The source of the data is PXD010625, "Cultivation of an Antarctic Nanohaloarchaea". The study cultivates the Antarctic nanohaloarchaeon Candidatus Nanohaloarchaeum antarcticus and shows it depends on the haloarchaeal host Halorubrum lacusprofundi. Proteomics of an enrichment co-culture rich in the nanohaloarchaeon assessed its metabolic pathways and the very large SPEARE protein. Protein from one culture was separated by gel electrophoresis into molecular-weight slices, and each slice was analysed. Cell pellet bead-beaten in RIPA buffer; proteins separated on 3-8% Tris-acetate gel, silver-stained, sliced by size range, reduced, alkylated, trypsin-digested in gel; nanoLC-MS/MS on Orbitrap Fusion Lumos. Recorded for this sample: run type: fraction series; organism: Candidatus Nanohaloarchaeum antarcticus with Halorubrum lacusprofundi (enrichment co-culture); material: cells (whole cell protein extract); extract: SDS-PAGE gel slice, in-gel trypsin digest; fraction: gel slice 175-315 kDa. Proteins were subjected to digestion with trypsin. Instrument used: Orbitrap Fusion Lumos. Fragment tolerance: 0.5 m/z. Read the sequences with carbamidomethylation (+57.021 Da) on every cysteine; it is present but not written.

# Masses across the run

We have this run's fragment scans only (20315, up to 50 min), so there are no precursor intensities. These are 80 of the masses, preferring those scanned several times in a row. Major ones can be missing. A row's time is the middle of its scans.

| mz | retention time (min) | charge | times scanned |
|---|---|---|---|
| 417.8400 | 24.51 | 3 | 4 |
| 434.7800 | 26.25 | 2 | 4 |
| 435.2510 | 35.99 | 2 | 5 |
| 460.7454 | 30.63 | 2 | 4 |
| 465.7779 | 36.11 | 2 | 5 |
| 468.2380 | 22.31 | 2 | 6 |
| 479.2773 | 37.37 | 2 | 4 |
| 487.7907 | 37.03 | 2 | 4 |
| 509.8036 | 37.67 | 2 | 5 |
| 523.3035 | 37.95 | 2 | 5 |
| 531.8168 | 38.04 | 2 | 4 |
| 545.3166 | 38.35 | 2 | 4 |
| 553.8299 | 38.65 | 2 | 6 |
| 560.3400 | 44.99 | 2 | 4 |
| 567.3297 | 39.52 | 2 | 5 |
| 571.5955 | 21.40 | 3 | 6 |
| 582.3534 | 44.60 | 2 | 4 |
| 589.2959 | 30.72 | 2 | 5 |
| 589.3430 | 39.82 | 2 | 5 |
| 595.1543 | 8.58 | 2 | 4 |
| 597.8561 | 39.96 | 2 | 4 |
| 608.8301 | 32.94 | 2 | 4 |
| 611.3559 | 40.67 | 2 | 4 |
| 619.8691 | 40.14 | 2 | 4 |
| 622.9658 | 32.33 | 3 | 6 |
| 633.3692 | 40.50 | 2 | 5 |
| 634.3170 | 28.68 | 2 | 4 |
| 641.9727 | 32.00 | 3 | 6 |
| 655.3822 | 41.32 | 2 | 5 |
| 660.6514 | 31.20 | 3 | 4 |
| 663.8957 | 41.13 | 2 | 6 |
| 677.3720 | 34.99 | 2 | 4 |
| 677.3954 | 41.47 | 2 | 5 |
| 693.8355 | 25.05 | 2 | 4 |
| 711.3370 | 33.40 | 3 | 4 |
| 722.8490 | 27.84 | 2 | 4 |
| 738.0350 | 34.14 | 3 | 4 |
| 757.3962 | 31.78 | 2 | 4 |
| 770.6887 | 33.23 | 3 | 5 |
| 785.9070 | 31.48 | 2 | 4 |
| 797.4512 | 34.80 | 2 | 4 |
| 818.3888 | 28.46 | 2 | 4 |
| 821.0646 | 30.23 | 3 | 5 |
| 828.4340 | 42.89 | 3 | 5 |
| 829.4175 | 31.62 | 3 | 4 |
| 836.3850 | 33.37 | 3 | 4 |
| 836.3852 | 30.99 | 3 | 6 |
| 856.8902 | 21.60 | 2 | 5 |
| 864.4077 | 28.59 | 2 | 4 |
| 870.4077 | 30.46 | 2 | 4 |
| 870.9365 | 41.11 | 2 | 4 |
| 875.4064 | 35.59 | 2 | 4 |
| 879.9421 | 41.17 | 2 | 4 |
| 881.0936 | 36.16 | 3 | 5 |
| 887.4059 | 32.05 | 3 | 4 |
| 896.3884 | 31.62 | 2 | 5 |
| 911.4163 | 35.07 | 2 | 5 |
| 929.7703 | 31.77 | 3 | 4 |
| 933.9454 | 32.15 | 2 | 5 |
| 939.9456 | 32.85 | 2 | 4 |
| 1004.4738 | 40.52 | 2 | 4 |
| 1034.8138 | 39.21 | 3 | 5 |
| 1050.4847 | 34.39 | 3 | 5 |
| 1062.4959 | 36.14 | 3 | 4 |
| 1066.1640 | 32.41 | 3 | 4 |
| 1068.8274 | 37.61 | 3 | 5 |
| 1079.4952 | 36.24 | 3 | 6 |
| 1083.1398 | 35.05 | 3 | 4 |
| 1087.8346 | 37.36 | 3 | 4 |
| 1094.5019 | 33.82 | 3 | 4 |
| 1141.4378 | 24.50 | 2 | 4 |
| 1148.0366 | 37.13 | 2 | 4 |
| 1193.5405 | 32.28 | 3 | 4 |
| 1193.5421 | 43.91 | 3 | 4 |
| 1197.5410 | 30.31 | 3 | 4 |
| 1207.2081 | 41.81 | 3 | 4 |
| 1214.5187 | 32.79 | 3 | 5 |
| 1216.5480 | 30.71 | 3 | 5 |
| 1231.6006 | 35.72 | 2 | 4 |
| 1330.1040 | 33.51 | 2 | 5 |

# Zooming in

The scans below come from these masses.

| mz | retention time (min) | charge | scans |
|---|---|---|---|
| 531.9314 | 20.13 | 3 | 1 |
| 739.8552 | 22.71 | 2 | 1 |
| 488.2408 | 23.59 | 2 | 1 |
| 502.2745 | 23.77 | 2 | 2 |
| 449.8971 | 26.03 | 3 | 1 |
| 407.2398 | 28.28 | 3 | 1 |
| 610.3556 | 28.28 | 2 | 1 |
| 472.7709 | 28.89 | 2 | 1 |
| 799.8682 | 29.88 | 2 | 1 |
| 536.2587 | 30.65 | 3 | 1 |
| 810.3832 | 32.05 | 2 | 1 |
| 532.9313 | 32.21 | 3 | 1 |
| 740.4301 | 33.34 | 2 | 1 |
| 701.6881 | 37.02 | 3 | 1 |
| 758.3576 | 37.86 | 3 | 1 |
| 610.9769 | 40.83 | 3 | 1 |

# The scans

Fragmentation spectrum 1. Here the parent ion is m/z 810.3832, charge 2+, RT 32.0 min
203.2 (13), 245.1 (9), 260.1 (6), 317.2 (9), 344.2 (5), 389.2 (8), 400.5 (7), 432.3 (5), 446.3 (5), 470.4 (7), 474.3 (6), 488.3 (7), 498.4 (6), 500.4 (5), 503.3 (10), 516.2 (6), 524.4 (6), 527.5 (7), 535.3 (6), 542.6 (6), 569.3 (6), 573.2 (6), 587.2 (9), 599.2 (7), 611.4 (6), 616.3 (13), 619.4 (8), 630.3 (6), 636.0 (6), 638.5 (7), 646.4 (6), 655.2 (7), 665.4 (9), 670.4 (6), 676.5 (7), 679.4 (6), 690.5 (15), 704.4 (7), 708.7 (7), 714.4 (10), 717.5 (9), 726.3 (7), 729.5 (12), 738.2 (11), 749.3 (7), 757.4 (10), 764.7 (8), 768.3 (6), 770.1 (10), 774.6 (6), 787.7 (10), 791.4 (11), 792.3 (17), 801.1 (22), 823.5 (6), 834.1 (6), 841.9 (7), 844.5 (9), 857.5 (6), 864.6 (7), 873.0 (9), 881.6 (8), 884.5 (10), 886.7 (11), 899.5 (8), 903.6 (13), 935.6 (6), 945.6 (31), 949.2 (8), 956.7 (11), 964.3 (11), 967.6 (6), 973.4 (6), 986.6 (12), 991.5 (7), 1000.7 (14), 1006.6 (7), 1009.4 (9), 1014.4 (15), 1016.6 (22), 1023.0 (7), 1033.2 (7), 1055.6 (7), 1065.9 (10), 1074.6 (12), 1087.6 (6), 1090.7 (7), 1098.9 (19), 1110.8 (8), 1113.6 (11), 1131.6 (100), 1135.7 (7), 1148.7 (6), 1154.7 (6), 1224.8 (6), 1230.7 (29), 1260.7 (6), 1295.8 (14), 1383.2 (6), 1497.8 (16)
Putative IDs:
#1 GSDEVGETDLLADAAR via the M+1 peak (99%)
What each peak is: 317.2 (y3), 432.3 (y4), 503.3 (y5), 616.3 (y6), 729.5 (y7), 844.5 (y8), 945.6 (y9), 1074.6 (y10), 1131.6 (y11), 1230.7 (y12), 738.2 (y14^2+), 260.1 (b3), 389.2 (b4), 488.3 (b5), 1113.6 (y11-18), 757.4 (b8-18), 801.1 (prec-18^2+)

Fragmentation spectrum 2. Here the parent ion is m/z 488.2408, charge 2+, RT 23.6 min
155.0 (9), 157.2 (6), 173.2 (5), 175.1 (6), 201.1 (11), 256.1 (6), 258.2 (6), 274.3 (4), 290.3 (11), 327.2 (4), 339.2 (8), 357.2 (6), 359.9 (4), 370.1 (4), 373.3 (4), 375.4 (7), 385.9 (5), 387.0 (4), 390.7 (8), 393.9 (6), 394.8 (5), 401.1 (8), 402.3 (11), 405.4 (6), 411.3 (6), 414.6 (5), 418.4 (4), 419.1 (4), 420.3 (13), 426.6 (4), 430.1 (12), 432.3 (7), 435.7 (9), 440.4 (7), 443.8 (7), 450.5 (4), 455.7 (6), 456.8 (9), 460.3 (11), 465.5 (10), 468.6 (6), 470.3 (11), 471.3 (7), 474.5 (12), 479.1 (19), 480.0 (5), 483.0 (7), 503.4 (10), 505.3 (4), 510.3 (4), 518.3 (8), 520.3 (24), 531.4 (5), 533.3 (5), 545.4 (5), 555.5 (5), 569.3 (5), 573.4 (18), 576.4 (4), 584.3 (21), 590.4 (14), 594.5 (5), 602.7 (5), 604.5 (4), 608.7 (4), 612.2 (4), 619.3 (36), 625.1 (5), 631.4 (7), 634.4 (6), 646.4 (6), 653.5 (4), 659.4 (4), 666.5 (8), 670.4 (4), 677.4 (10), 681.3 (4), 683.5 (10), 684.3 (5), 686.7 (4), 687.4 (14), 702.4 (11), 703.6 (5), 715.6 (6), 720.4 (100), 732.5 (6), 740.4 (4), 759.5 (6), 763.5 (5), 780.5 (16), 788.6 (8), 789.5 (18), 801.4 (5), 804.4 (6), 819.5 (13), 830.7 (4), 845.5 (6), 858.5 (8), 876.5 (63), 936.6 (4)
Putative IDs:
#1 VGVTVDDDR (99%)
What each peak is: 175.1 (y1), 290.3 (y2), 405.4 (y3), 520.3 (y4), 619.3 (y5), 720.4 (y6), 819.5 (y7), 876.5 (y8), 256.1 (b3), 858.5 (y8-18), 339.2 (b4-18)

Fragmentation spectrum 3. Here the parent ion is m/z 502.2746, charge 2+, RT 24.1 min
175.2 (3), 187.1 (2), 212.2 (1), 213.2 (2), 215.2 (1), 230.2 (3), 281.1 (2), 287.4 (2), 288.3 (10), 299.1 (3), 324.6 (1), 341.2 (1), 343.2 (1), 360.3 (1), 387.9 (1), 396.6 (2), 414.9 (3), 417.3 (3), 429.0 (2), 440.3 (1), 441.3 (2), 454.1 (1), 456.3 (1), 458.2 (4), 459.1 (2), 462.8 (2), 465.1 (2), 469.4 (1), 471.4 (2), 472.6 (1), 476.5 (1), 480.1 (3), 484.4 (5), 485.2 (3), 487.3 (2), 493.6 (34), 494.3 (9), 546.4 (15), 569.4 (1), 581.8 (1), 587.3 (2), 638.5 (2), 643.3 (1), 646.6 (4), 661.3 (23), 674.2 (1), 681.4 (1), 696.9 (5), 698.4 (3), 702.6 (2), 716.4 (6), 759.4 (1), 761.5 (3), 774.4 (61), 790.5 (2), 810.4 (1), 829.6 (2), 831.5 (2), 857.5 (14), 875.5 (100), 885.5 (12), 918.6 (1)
Putative IDs:
#1 KTLDEELR (99%)
What each peak is: 175.2 (y1), 288.3 (y2), 417.3 (y3), 546.4 (y4), 661.3 (y5), 774.4 (y6), 875.5 (y7), 230.2 (b2), 458.2 (b4), 716.4 (b6), 829.6 (b7), 857.5 (y7-18), 213.2 (b2-17), 441.3 (b4-17), 698.4 (b6-18), 493.6 (prec-18^2+), 459.1 (b4 13C)

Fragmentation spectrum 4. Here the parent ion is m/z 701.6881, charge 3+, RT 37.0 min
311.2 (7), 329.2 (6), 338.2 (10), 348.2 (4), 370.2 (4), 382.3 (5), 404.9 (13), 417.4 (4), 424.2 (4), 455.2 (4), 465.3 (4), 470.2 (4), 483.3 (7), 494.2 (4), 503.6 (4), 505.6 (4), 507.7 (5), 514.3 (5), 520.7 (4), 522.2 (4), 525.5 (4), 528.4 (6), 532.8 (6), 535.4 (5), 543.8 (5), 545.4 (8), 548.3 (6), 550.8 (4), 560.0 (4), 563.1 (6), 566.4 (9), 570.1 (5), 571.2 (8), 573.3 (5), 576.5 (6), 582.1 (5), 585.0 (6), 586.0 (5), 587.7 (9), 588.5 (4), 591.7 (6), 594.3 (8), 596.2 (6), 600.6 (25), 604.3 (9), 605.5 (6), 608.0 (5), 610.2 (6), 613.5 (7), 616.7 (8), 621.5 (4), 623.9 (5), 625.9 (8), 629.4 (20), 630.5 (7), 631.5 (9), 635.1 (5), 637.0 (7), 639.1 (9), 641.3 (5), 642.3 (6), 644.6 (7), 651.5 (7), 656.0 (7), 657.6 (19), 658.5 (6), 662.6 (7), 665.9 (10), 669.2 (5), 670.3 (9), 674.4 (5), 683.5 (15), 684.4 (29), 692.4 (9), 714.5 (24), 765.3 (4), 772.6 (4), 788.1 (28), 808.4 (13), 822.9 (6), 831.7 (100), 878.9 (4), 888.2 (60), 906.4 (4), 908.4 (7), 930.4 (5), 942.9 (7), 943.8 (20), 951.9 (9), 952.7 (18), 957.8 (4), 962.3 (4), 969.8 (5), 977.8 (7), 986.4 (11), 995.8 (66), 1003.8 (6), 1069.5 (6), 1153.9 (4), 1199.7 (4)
Putative IDs:
#1 ISQLSFLDLYDQGREYR (99%)
What each peak is: 338.2 (y2), 808.4 (y6), 404.9 (y6^2+), 1199.7 (y9), 600.6 (y9^2+), 714.5 (y11^2+), 788.1 (y12^2+), 831.7 (y13^2+), 888.2 (y14^2+), 951.9 (y15^2+), 995.8 (y16^2+), 329.2 (b3)

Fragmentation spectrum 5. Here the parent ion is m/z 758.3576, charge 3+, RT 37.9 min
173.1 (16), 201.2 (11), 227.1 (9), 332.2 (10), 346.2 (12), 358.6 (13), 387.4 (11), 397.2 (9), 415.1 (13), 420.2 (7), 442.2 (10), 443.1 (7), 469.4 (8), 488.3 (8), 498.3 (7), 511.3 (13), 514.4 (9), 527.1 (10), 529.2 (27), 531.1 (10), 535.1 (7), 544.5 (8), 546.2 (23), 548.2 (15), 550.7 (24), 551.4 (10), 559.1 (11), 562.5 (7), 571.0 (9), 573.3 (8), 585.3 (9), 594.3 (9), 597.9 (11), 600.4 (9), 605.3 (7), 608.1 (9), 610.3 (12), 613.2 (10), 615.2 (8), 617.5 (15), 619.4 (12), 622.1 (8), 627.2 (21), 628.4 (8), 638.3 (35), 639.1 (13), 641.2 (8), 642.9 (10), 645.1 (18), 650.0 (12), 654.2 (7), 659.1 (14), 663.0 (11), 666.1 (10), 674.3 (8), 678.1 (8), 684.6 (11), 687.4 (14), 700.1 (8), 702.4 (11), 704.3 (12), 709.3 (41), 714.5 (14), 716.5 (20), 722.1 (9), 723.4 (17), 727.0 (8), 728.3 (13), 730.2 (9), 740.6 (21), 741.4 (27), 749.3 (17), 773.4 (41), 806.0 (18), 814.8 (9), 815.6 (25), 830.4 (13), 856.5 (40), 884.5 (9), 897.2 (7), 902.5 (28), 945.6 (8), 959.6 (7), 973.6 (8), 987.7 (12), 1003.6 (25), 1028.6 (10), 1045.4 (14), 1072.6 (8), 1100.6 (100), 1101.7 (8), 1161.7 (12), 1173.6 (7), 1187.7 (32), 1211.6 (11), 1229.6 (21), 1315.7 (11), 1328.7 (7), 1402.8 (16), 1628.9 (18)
Putative IDs:
#1 TVMVDVPESQSPFFASM(+15.99)AGSR(+14.02) (85%)
#2 something unlisted (15%)
What each peak is: 551.4 (y5), 638.3 (y6), 709.3 (y7), 856.5 (y8), 1003.6 (y9), 1100.6 (y10), 1187.7 (y11), 594.3 (y11^2+), 1315.7 (y12), 1402.8 (y13), 1628.9 (y15), 201.2 (b2), 332.2 (b3), 546.2 (b5), 1173.6 (b11), 173.1 (a2), 639.1 (y6 13C), 1101.7 (y10 13C)

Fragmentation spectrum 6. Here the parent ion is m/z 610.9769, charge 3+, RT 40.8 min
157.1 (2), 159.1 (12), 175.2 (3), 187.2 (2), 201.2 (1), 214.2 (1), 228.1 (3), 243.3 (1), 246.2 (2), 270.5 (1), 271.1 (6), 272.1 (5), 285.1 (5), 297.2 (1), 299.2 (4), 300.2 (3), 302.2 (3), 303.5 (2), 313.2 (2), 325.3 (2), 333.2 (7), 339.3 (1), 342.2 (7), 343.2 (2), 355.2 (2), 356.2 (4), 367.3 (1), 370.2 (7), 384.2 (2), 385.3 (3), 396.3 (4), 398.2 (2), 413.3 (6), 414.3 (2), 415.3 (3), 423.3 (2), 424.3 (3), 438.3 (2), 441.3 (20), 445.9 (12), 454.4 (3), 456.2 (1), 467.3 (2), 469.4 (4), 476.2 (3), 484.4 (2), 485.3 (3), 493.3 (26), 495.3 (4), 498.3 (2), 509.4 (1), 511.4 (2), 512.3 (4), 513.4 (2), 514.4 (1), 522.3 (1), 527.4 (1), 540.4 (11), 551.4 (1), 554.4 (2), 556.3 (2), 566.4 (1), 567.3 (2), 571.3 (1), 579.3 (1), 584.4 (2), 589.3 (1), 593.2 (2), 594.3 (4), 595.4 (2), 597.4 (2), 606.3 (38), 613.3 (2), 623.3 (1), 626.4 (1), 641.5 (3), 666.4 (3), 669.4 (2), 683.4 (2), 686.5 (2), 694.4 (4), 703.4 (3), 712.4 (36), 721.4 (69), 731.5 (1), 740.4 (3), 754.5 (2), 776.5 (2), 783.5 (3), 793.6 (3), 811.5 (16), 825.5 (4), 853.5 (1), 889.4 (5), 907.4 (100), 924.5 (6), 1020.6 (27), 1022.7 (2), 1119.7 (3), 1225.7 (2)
Putative IDs:
#1 VGAAAAVGDVLWDLCSAR (99%)
What each peak is: 175.2 (y1), 333.2 (y3), 493.3 (y4), 606.3 (y5), 721.4 (y6), 907.4 (y7), 1020.6 (y8), 1119.7 (y9), 299.2 (b4), 370.2 (b5), 441.3 (b6), 540.4 (b7), 597.4 (b8), 712.4 (b9), 811.5 (b10), 924.5 (b11), 1225.7 (b13), 613.3 (b13^2+), 476.2 (y4-17), 703.4 (y6-18), 889.4 (y7-18), 694.4 (b9-18), 342.2 (a5), 413.3 (a6), 512.3 (a7), 159.1 (imm. W)

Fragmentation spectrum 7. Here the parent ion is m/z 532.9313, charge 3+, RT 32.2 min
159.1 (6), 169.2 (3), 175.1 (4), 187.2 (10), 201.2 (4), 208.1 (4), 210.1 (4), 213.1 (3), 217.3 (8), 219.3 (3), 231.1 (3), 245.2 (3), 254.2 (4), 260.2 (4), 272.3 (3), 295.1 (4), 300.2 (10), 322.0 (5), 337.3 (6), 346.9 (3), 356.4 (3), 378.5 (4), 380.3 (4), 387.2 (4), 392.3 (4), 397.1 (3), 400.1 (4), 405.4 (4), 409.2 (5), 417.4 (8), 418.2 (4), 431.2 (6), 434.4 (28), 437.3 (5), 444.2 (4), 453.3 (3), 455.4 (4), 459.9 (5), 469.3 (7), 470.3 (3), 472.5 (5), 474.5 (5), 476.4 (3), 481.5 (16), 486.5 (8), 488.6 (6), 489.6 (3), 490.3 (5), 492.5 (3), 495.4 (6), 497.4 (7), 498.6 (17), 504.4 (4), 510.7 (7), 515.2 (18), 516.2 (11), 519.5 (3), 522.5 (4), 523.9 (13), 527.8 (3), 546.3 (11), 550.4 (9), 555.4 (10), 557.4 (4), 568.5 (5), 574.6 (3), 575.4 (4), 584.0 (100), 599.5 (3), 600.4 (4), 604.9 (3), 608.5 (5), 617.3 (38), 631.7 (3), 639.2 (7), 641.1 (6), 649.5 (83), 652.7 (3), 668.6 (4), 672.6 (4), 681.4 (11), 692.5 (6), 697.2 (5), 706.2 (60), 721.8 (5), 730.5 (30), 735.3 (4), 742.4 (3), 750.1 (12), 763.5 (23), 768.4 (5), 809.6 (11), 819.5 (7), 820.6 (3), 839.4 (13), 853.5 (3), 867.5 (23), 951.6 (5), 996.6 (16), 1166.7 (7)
Putative IDs:
#1 ADLMGLEHIAENQR (99%)
What each peak is: 175.1 (y1), 417.4 (y3), 546.3 (y4), 617.3 (y5), 996.6 (y8), 498.6 (y8^2+), 555.4 (y9^2+), 1166.7 (y10), 584.0 (y10^2+), 649.5 (y11^2+), 706.2 (y12^2+), 763.5 (y13^2+), 187.2 (b2), 300.2 (b3), 431.2 (b4), 600.4 (y5-17), 169.2 (b2-18), 159.1 (a2), 272.3 (a3), 434.4 (y7^2+ or b8^2+), 730.5 (y6 or b7), 867.5 (y7 or b8)

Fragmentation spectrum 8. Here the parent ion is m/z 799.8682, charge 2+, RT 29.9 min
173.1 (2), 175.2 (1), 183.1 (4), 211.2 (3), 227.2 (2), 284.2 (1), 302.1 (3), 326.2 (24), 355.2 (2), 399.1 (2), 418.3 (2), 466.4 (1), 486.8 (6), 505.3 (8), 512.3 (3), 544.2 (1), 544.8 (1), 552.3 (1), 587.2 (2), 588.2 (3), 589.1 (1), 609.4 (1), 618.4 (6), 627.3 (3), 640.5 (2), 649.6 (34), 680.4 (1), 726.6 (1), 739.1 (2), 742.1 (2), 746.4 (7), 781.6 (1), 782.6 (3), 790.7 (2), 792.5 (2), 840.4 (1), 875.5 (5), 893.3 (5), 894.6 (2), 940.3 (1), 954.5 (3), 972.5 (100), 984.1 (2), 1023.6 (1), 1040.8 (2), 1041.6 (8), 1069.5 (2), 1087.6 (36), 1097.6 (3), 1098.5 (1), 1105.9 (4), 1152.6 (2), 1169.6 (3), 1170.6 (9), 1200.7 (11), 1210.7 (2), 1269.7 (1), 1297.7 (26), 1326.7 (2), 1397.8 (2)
Putative IDs:
#1 DGEPLDPEQLSGGER (99%)
What each peak is: 175.2 (y1), 418.3 (y4), 505.3 (y5), 618.4 (y6), 746.4 (y7), 875.5 (y8), 972.5 (y9), 486.8 (y9^2+), 1087.6 (y10), 1200.7 (y11), 1297.7 (y12), 649.6 (y12^2+), 302.1 (b3), 512.3 (b5), 627.3 (b6), 954.5 (y9-18), 640.5 (y12-18^2+)

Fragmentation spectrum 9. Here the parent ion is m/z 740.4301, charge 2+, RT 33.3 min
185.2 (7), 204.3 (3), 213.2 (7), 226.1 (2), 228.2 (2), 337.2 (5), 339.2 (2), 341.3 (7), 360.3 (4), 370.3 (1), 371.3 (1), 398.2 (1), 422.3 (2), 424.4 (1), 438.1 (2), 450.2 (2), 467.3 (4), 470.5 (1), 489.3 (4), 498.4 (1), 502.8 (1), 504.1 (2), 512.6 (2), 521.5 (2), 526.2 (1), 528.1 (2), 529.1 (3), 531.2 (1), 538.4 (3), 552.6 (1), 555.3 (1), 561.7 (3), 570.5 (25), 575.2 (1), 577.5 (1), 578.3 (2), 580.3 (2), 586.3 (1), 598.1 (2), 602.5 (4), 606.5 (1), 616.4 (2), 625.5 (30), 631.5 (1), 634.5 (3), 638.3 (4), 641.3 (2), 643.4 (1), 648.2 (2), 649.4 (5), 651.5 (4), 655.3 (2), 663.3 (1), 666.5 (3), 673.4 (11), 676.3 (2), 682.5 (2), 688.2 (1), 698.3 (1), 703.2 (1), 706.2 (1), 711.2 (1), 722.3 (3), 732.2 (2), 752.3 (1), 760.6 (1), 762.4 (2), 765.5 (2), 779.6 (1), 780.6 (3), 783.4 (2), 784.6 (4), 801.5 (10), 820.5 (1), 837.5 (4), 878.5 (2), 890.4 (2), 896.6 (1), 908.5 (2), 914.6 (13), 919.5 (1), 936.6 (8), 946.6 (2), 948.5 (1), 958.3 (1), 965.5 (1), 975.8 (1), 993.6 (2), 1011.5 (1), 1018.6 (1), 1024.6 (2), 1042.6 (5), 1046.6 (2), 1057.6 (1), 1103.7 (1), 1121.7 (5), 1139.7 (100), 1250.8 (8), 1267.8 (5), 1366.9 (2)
Putative IDs:
#1 IVQPQLQALEGVGK (99%)
What each peak is: 204.3 (y2), 360.3 (y4), 489.3 (y5), 602.5 (y6), 673.4 (y7), 337.2 (y7^2+), 801.5 (y8), 914.6 (y9), 1042.6 (y10), 1139.7 (y11), 570.5 (y11^2+), 1267.8 (y12), 634.5 (y12^2+), 213.2 (b2), 341.3 (b3), 1024.6 (y10-18), 1121.7 (y11-18), 1250.8 (y12-17), 625.5 (y12-18^2+), 185.2 (a2), 538.4 (a5), 651.5 (a6)

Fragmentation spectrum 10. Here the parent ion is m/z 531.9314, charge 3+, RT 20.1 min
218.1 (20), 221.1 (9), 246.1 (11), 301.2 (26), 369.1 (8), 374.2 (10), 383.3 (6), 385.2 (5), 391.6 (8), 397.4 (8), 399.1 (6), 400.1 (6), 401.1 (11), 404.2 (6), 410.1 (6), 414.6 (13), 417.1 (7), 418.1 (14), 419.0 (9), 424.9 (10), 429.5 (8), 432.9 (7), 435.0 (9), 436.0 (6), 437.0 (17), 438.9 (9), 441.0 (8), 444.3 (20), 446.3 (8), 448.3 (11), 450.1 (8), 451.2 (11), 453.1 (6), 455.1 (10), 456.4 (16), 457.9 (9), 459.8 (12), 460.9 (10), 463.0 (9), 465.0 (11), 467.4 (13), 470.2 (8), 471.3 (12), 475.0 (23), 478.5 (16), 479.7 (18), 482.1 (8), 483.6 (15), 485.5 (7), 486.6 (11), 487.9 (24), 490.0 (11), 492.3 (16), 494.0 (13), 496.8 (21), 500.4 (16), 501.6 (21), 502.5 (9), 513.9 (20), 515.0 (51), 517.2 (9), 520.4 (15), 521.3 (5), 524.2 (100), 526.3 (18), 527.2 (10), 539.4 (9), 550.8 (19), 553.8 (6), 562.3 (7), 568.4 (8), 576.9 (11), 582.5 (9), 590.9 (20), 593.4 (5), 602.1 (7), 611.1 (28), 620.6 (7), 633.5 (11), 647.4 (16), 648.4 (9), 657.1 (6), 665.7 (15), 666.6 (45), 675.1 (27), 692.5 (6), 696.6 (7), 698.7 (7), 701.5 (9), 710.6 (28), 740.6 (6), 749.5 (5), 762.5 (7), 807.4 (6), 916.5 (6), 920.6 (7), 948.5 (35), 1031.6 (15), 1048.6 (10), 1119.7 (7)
Putative IDs: unknown

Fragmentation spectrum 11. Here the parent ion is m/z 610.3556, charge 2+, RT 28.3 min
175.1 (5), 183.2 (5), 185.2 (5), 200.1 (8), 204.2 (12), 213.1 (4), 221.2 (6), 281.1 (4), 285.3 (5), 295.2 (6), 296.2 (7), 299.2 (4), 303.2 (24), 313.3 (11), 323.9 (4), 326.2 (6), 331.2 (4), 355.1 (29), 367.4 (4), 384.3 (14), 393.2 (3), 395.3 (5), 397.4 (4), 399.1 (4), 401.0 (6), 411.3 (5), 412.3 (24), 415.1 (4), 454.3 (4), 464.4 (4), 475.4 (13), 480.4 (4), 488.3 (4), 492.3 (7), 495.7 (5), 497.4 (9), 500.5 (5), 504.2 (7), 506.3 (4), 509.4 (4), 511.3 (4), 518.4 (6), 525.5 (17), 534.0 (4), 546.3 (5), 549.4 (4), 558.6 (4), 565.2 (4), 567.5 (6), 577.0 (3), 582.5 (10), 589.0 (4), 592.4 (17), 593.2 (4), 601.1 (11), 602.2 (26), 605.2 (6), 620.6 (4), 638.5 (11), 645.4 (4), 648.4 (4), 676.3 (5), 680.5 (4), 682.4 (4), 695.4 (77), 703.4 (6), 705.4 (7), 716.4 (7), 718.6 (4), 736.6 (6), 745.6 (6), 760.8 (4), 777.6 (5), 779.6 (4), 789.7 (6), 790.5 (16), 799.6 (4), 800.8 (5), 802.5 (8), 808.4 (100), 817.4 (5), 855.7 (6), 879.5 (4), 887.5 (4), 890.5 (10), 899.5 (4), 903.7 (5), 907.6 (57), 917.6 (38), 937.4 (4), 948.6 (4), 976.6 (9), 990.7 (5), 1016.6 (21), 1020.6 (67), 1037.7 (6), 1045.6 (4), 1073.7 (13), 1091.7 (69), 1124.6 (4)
Putative IDs:
#1 KALVIGYGDVGK (99%)
What each peak is: 204.2 (y2), 303.2 (y3), 475.4 (y5), 638.5 (y6), 695.4 (y7), 808.4 (y8), 907.6 (y9), 1020.6 (y10), 1091.7 (y11), 200.1 (b2), 313.3 (b3), 412.3 (b4), 525.5 (b5), 582.5 (b6), 745.6 (b7), 802.5 (b8), 917.6 (b9), 1016.6 (b10), 1073.7 (b11), 790.5 (y8-18), 890.5 (y9-17), 183.2 (b2-17), 295.2 (b3-18), 296.2 (b3-17), 395.3 (b4-17), 899.5 (b9-18), 384.3 (a4), 497.4 (a5)

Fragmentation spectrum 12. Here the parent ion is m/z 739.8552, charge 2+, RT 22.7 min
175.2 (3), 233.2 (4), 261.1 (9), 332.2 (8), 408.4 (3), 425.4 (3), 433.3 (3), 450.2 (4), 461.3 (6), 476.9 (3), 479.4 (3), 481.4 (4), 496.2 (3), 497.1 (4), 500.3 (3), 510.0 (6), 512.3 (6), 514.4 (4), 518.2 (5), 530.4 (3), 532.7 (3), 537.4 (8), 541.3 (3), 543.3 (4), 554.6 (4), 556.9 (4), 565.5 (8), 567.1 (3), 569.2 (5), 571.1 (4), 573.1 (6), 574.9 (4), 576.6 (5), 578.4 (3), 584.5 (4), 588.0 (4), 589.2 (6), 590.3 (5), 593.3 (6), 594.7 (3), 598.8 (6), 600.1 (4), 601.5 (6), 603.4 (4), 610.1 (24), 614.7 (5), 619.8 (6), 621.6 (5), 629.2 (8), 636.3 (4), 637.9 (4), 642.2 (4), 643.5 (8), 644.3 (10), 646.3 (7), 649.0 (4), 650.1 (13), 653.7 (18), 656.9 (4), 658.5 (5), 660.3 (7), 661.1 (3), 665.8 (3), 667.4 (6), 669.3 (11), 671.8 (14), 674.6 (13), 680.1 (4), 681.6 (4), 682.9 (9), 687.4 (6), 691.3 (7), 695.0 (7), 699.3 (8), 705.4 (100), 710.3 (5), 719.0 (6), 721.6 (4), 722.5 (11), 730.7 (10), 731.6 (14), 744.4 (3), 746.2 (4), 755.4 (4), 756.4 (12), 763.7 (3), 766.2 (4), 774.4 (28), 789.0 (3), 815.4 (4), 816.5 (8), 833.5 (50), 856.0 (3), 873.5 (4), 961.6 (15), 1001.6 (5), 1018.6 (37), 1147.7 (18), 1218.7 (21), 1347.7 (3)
Putative IDs:
#1 MEAEGKQPASFQR (99%)
What each peak is: 175.2 (y1), 450.2 (y3), 537.4 (y4), 705.4 (y6), 833.5 (y7), 961.6 (y8), 481.4 (y8^2+), 1018.6 (y9), 1147.7 (y10), 1218.7 (y11), 610.1 (y11^2+), 1347.7 (y12), 674.6 (y12^2+), 261.1 (b2), 332.2 (b3), 461.3 (b4), 518.2 (b5), 646.3 (b6), 774.4 (b7), 687.4 (y6-18), 815.4 (y7-18), 816.5 (y7-17), 500.3 (b5-18), 756.4 (b7-18), 233.2 (a2), 730.7 (prec-18^2+)

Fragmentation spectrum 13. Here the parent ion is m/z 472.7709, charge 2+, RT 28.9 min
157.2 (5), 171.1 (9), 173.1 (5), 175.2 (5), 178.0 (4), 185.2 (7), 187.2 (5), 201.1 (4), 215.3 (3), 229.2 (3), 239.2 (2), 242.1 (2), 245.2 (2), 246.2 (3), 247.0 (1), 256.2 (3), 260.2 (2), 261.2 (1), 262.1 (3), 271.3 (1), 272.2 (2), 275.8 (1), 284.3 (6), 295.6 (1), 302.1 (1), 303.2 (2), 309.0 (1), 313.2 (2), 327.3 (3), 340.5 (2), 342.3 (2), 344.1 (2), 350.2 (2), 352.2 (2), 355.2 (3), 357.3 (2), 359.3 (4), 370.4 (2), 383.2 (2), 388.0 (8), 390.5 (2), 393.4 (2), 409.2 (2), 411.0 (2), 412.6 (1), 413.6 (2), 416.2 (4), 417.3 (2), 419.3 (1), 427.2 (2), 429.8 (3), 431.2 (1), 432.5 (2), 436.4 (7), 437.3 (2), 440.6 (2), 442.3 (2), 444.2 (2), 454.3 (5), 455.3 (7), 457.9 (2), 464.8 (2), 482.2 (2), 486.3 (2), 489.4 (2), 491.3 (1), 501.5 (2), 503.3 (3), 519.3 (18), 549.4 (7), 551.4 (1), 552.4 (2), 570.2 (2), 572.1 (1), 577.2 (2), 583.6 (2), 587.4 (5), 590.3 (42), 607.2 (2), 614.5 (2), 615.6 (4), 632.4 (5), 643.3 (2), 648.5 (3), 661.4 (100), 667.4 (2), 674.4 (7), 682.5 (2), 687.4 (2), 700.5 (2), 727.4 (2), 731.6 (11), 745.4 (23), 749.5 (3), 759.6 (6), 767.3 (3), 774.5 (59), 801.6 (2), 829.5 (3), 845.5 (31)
Putative IDs:
#1 VAIAACLAR (99%)
What each peak is: 175.2 (y1), 246.2 (y2), 359.3 (y3), 519.3 (y4), 590.3 (y5), 661.4 (y6), 774.5 (y7), 388.0 (y7^2+), 845.5 (y8), 171.1 (b2), 284.3 (b3), 157.2 (y1-18), 342.3 (y3-17), 256.2 (a3), 327.3 (a4)

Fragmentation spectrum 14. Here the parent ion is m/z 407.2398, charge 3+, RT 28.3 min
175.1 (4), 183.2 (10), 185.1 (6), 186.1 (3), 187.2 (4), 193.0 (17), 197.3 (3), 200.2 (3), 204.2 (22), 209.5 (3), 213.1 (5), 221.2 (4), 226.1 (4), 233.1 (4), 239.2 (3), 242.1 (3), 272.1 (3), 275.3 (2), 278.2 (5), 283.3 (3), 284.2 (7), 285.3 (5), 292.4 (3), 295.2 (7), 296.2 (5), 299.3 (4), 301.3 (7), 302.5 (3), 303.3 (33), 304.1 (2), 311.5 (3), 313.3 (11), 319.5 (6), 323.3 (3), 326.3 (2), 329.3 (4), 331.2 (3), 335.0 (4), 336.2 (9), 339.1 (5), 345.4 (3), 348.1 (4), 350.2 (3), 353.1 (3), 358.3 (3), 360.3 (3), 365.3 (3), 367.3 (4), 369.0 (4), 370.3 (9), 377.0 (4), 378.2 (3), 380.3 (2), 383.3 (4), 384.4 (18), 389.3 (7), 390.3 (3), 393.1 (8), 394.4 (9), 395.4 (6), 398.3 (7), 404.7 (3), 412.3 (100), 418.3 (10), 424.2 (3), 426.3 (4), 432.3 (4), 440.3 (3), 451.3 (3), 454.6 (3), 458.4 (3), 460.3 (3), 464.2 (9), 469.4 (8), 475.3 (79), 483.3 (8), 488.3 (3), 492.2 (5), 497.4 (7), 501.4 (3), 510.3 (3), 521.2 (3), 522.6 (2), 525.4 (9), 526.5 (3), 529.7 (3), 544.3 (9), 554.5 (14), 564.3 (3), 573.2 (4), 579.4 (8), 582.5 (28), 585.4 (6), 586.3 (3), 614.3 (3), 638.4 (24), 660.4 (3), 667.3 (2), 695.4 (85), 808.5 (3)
Same neutral mass as scan 11, in a different charge state and at about the same time. Shared peaks include scan 11's b5, b6, y2, y3, y5, y6, y7 and y8.
Putative IDs:
#1 KALVIGYGDVGK (99%)
What each peak is: 204.2 (y2), 303.3 (y3), 418.3 (y4), 475.3 (y5), 638.4 (y6), 695.4 (y7), 808.5 (y8), 200.2 (b2), 313.3 (b3), 412.3 (b4), 525.4 (b5), 582.5 (b6), 183.2 (b2-17), 394.4 (b4-18), 384.4 (a4), 526.5 (b5 13C)

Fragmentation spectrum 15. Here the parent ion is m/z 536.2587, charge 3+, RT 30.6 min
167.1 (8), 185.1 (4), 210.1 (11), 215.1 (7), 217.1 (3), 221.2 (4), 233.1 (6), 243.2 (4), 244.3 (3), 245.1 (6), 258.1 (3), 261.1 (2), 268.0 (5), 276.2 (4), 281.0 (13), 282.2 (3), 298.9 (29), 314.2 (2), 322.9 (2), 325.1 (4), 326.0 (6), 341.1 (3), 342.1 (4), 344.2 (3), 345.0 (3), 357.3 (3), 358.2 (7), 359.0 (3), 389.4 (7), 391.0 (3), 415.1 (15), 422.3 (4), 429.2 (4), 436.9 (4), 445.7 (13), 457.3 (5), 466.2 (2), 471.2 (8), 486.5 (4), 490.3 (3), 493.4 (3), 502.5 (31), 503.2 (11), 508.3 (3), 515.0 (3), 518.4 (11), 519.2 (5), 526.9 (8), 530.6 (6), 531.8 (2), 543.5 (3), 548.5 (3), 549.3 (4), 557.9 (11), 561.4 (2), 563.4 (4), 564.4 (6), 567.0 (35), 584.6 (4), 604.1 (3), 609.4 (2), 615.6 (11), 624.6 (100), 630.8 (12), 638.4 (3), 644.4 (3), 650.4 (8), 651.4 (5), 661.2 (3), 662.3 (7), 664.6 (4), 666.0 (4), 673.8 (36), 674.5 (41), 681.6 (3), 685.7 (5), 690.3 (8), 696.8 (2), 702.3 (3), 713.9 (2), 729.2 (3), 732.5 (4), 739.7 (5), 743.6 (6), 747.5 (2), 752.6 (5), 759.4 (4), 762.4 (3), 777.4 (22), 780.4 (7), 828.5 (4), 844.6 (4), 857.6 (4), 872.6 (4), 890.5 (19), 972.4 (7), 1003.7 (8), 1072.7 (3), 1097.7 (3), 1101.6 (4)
Putative IDs:
#1 EMVDELLSEREEK (99%)
What each peak is: 276.2 (y2), 561.4 (y4), 690.3 (y5), 777.4 (y6), 890.5 (y7), 445.7 (y7^2+), 1003.7 (y8), 502.5 (y8^2+), 567.0 (y9^2+), 624.6 (y10^2+), 673.8 (y11^2+), 261.1 (b2), 557.9 (y9-18^2+), 615.6 (y10-18^2+), 233.1 (a2)

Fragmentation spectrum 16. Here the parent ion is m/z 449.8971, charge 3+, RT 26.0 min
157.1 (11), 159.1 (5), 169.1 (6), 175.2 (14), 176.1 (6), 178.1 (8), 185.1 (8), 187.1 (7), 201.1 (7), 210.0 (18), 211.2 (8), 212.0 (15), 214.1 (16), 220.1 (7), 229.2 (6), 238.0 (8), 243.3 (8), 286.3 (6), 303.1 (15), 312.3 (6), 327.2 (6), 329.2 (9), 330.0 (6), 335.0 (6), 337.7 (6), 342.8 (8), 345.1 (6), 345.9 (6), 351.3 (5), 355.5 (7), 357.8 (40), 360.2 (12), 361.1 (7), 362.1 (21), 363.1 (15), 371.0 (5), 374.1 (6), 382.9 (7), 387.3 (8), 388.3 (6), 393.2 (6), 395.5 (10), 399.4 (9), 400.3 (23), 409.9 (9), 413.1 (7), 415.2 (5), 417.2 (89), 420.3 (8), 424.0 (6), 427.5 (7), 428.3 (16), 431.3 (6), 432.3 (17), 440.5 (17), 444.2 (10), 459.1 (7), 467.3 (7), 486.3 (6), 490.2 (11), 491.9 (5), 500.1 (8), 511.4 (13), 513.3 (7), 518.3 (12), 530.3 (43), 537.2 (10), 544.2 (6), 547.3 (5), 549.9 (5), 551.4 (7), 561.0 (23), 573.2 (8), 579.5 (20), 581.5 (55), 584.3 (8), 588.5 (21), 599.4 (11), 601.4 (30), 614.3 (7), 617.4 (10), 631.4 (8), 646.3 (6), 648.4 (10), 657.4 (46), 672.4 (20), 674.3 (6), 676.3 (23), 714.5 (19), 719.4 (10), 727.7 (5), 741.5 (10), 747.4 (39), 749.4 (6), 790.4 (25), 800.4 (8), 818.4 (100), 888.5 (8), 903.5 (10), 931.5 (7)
Putative IDs:
#1 GEGRFEAAINGAR (99%)
What each peak is: 175.2 (y1), 303.1 (y3), 417.2 (y4), 530.3 (y5), 601.4 (y6), 672.4 (y7), 581.5 (y11^2+), 187.1 (b2), 400.3 (b4), 547.3 (b5), 676.3 (b6), 747.4 (b7), 818.4 (b8), 409.9 (b8^2+), 931.5 (b9), 229.2 (y2-17), 513.3 (y5-17), 169.1 (b2-18), 800.4 (b8-18), 159.1 (a2), 444.2 (prec-18^3+)

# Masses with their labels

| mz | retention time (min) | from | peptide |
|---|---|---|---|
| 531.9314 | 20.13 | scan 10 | not assigned |
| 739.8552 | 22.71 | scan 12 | MEAEGKQPASFQR |
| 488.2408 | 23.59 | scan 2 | VGVTVDDDR |
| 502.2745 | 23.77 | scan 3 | KTLDEELR |
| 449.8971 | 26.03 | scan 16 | GEGRFEAAINGAR |
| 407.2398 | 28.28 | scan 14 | KALVIGYGDVGK |
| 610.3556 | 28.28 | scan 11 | KALVIGYGDVGK |
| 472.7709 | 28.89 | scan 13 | VAIAACLAR |
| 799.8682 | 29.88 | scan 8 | DGEPLDPEQLSGGER |
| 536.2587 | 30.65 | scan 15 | EMVDELLSEREEK |
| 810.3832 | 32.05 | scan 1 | GSDEVGETDLLADAAR via the M+1 peak |
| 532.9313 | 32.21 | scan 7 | ADLMGLEHIAENQR |
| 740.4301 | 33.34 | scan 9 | IVQPQLQALEGVGK |
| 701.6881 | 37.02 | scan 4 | ISQLSFLDLYDQGREYR |
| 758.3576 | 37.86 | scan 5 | TVMVDVPESQSPFFASM(+15.99)AGSR(+14.02) |
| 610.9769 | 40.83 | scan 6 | VGAAAAVGDVLWDLCSAR |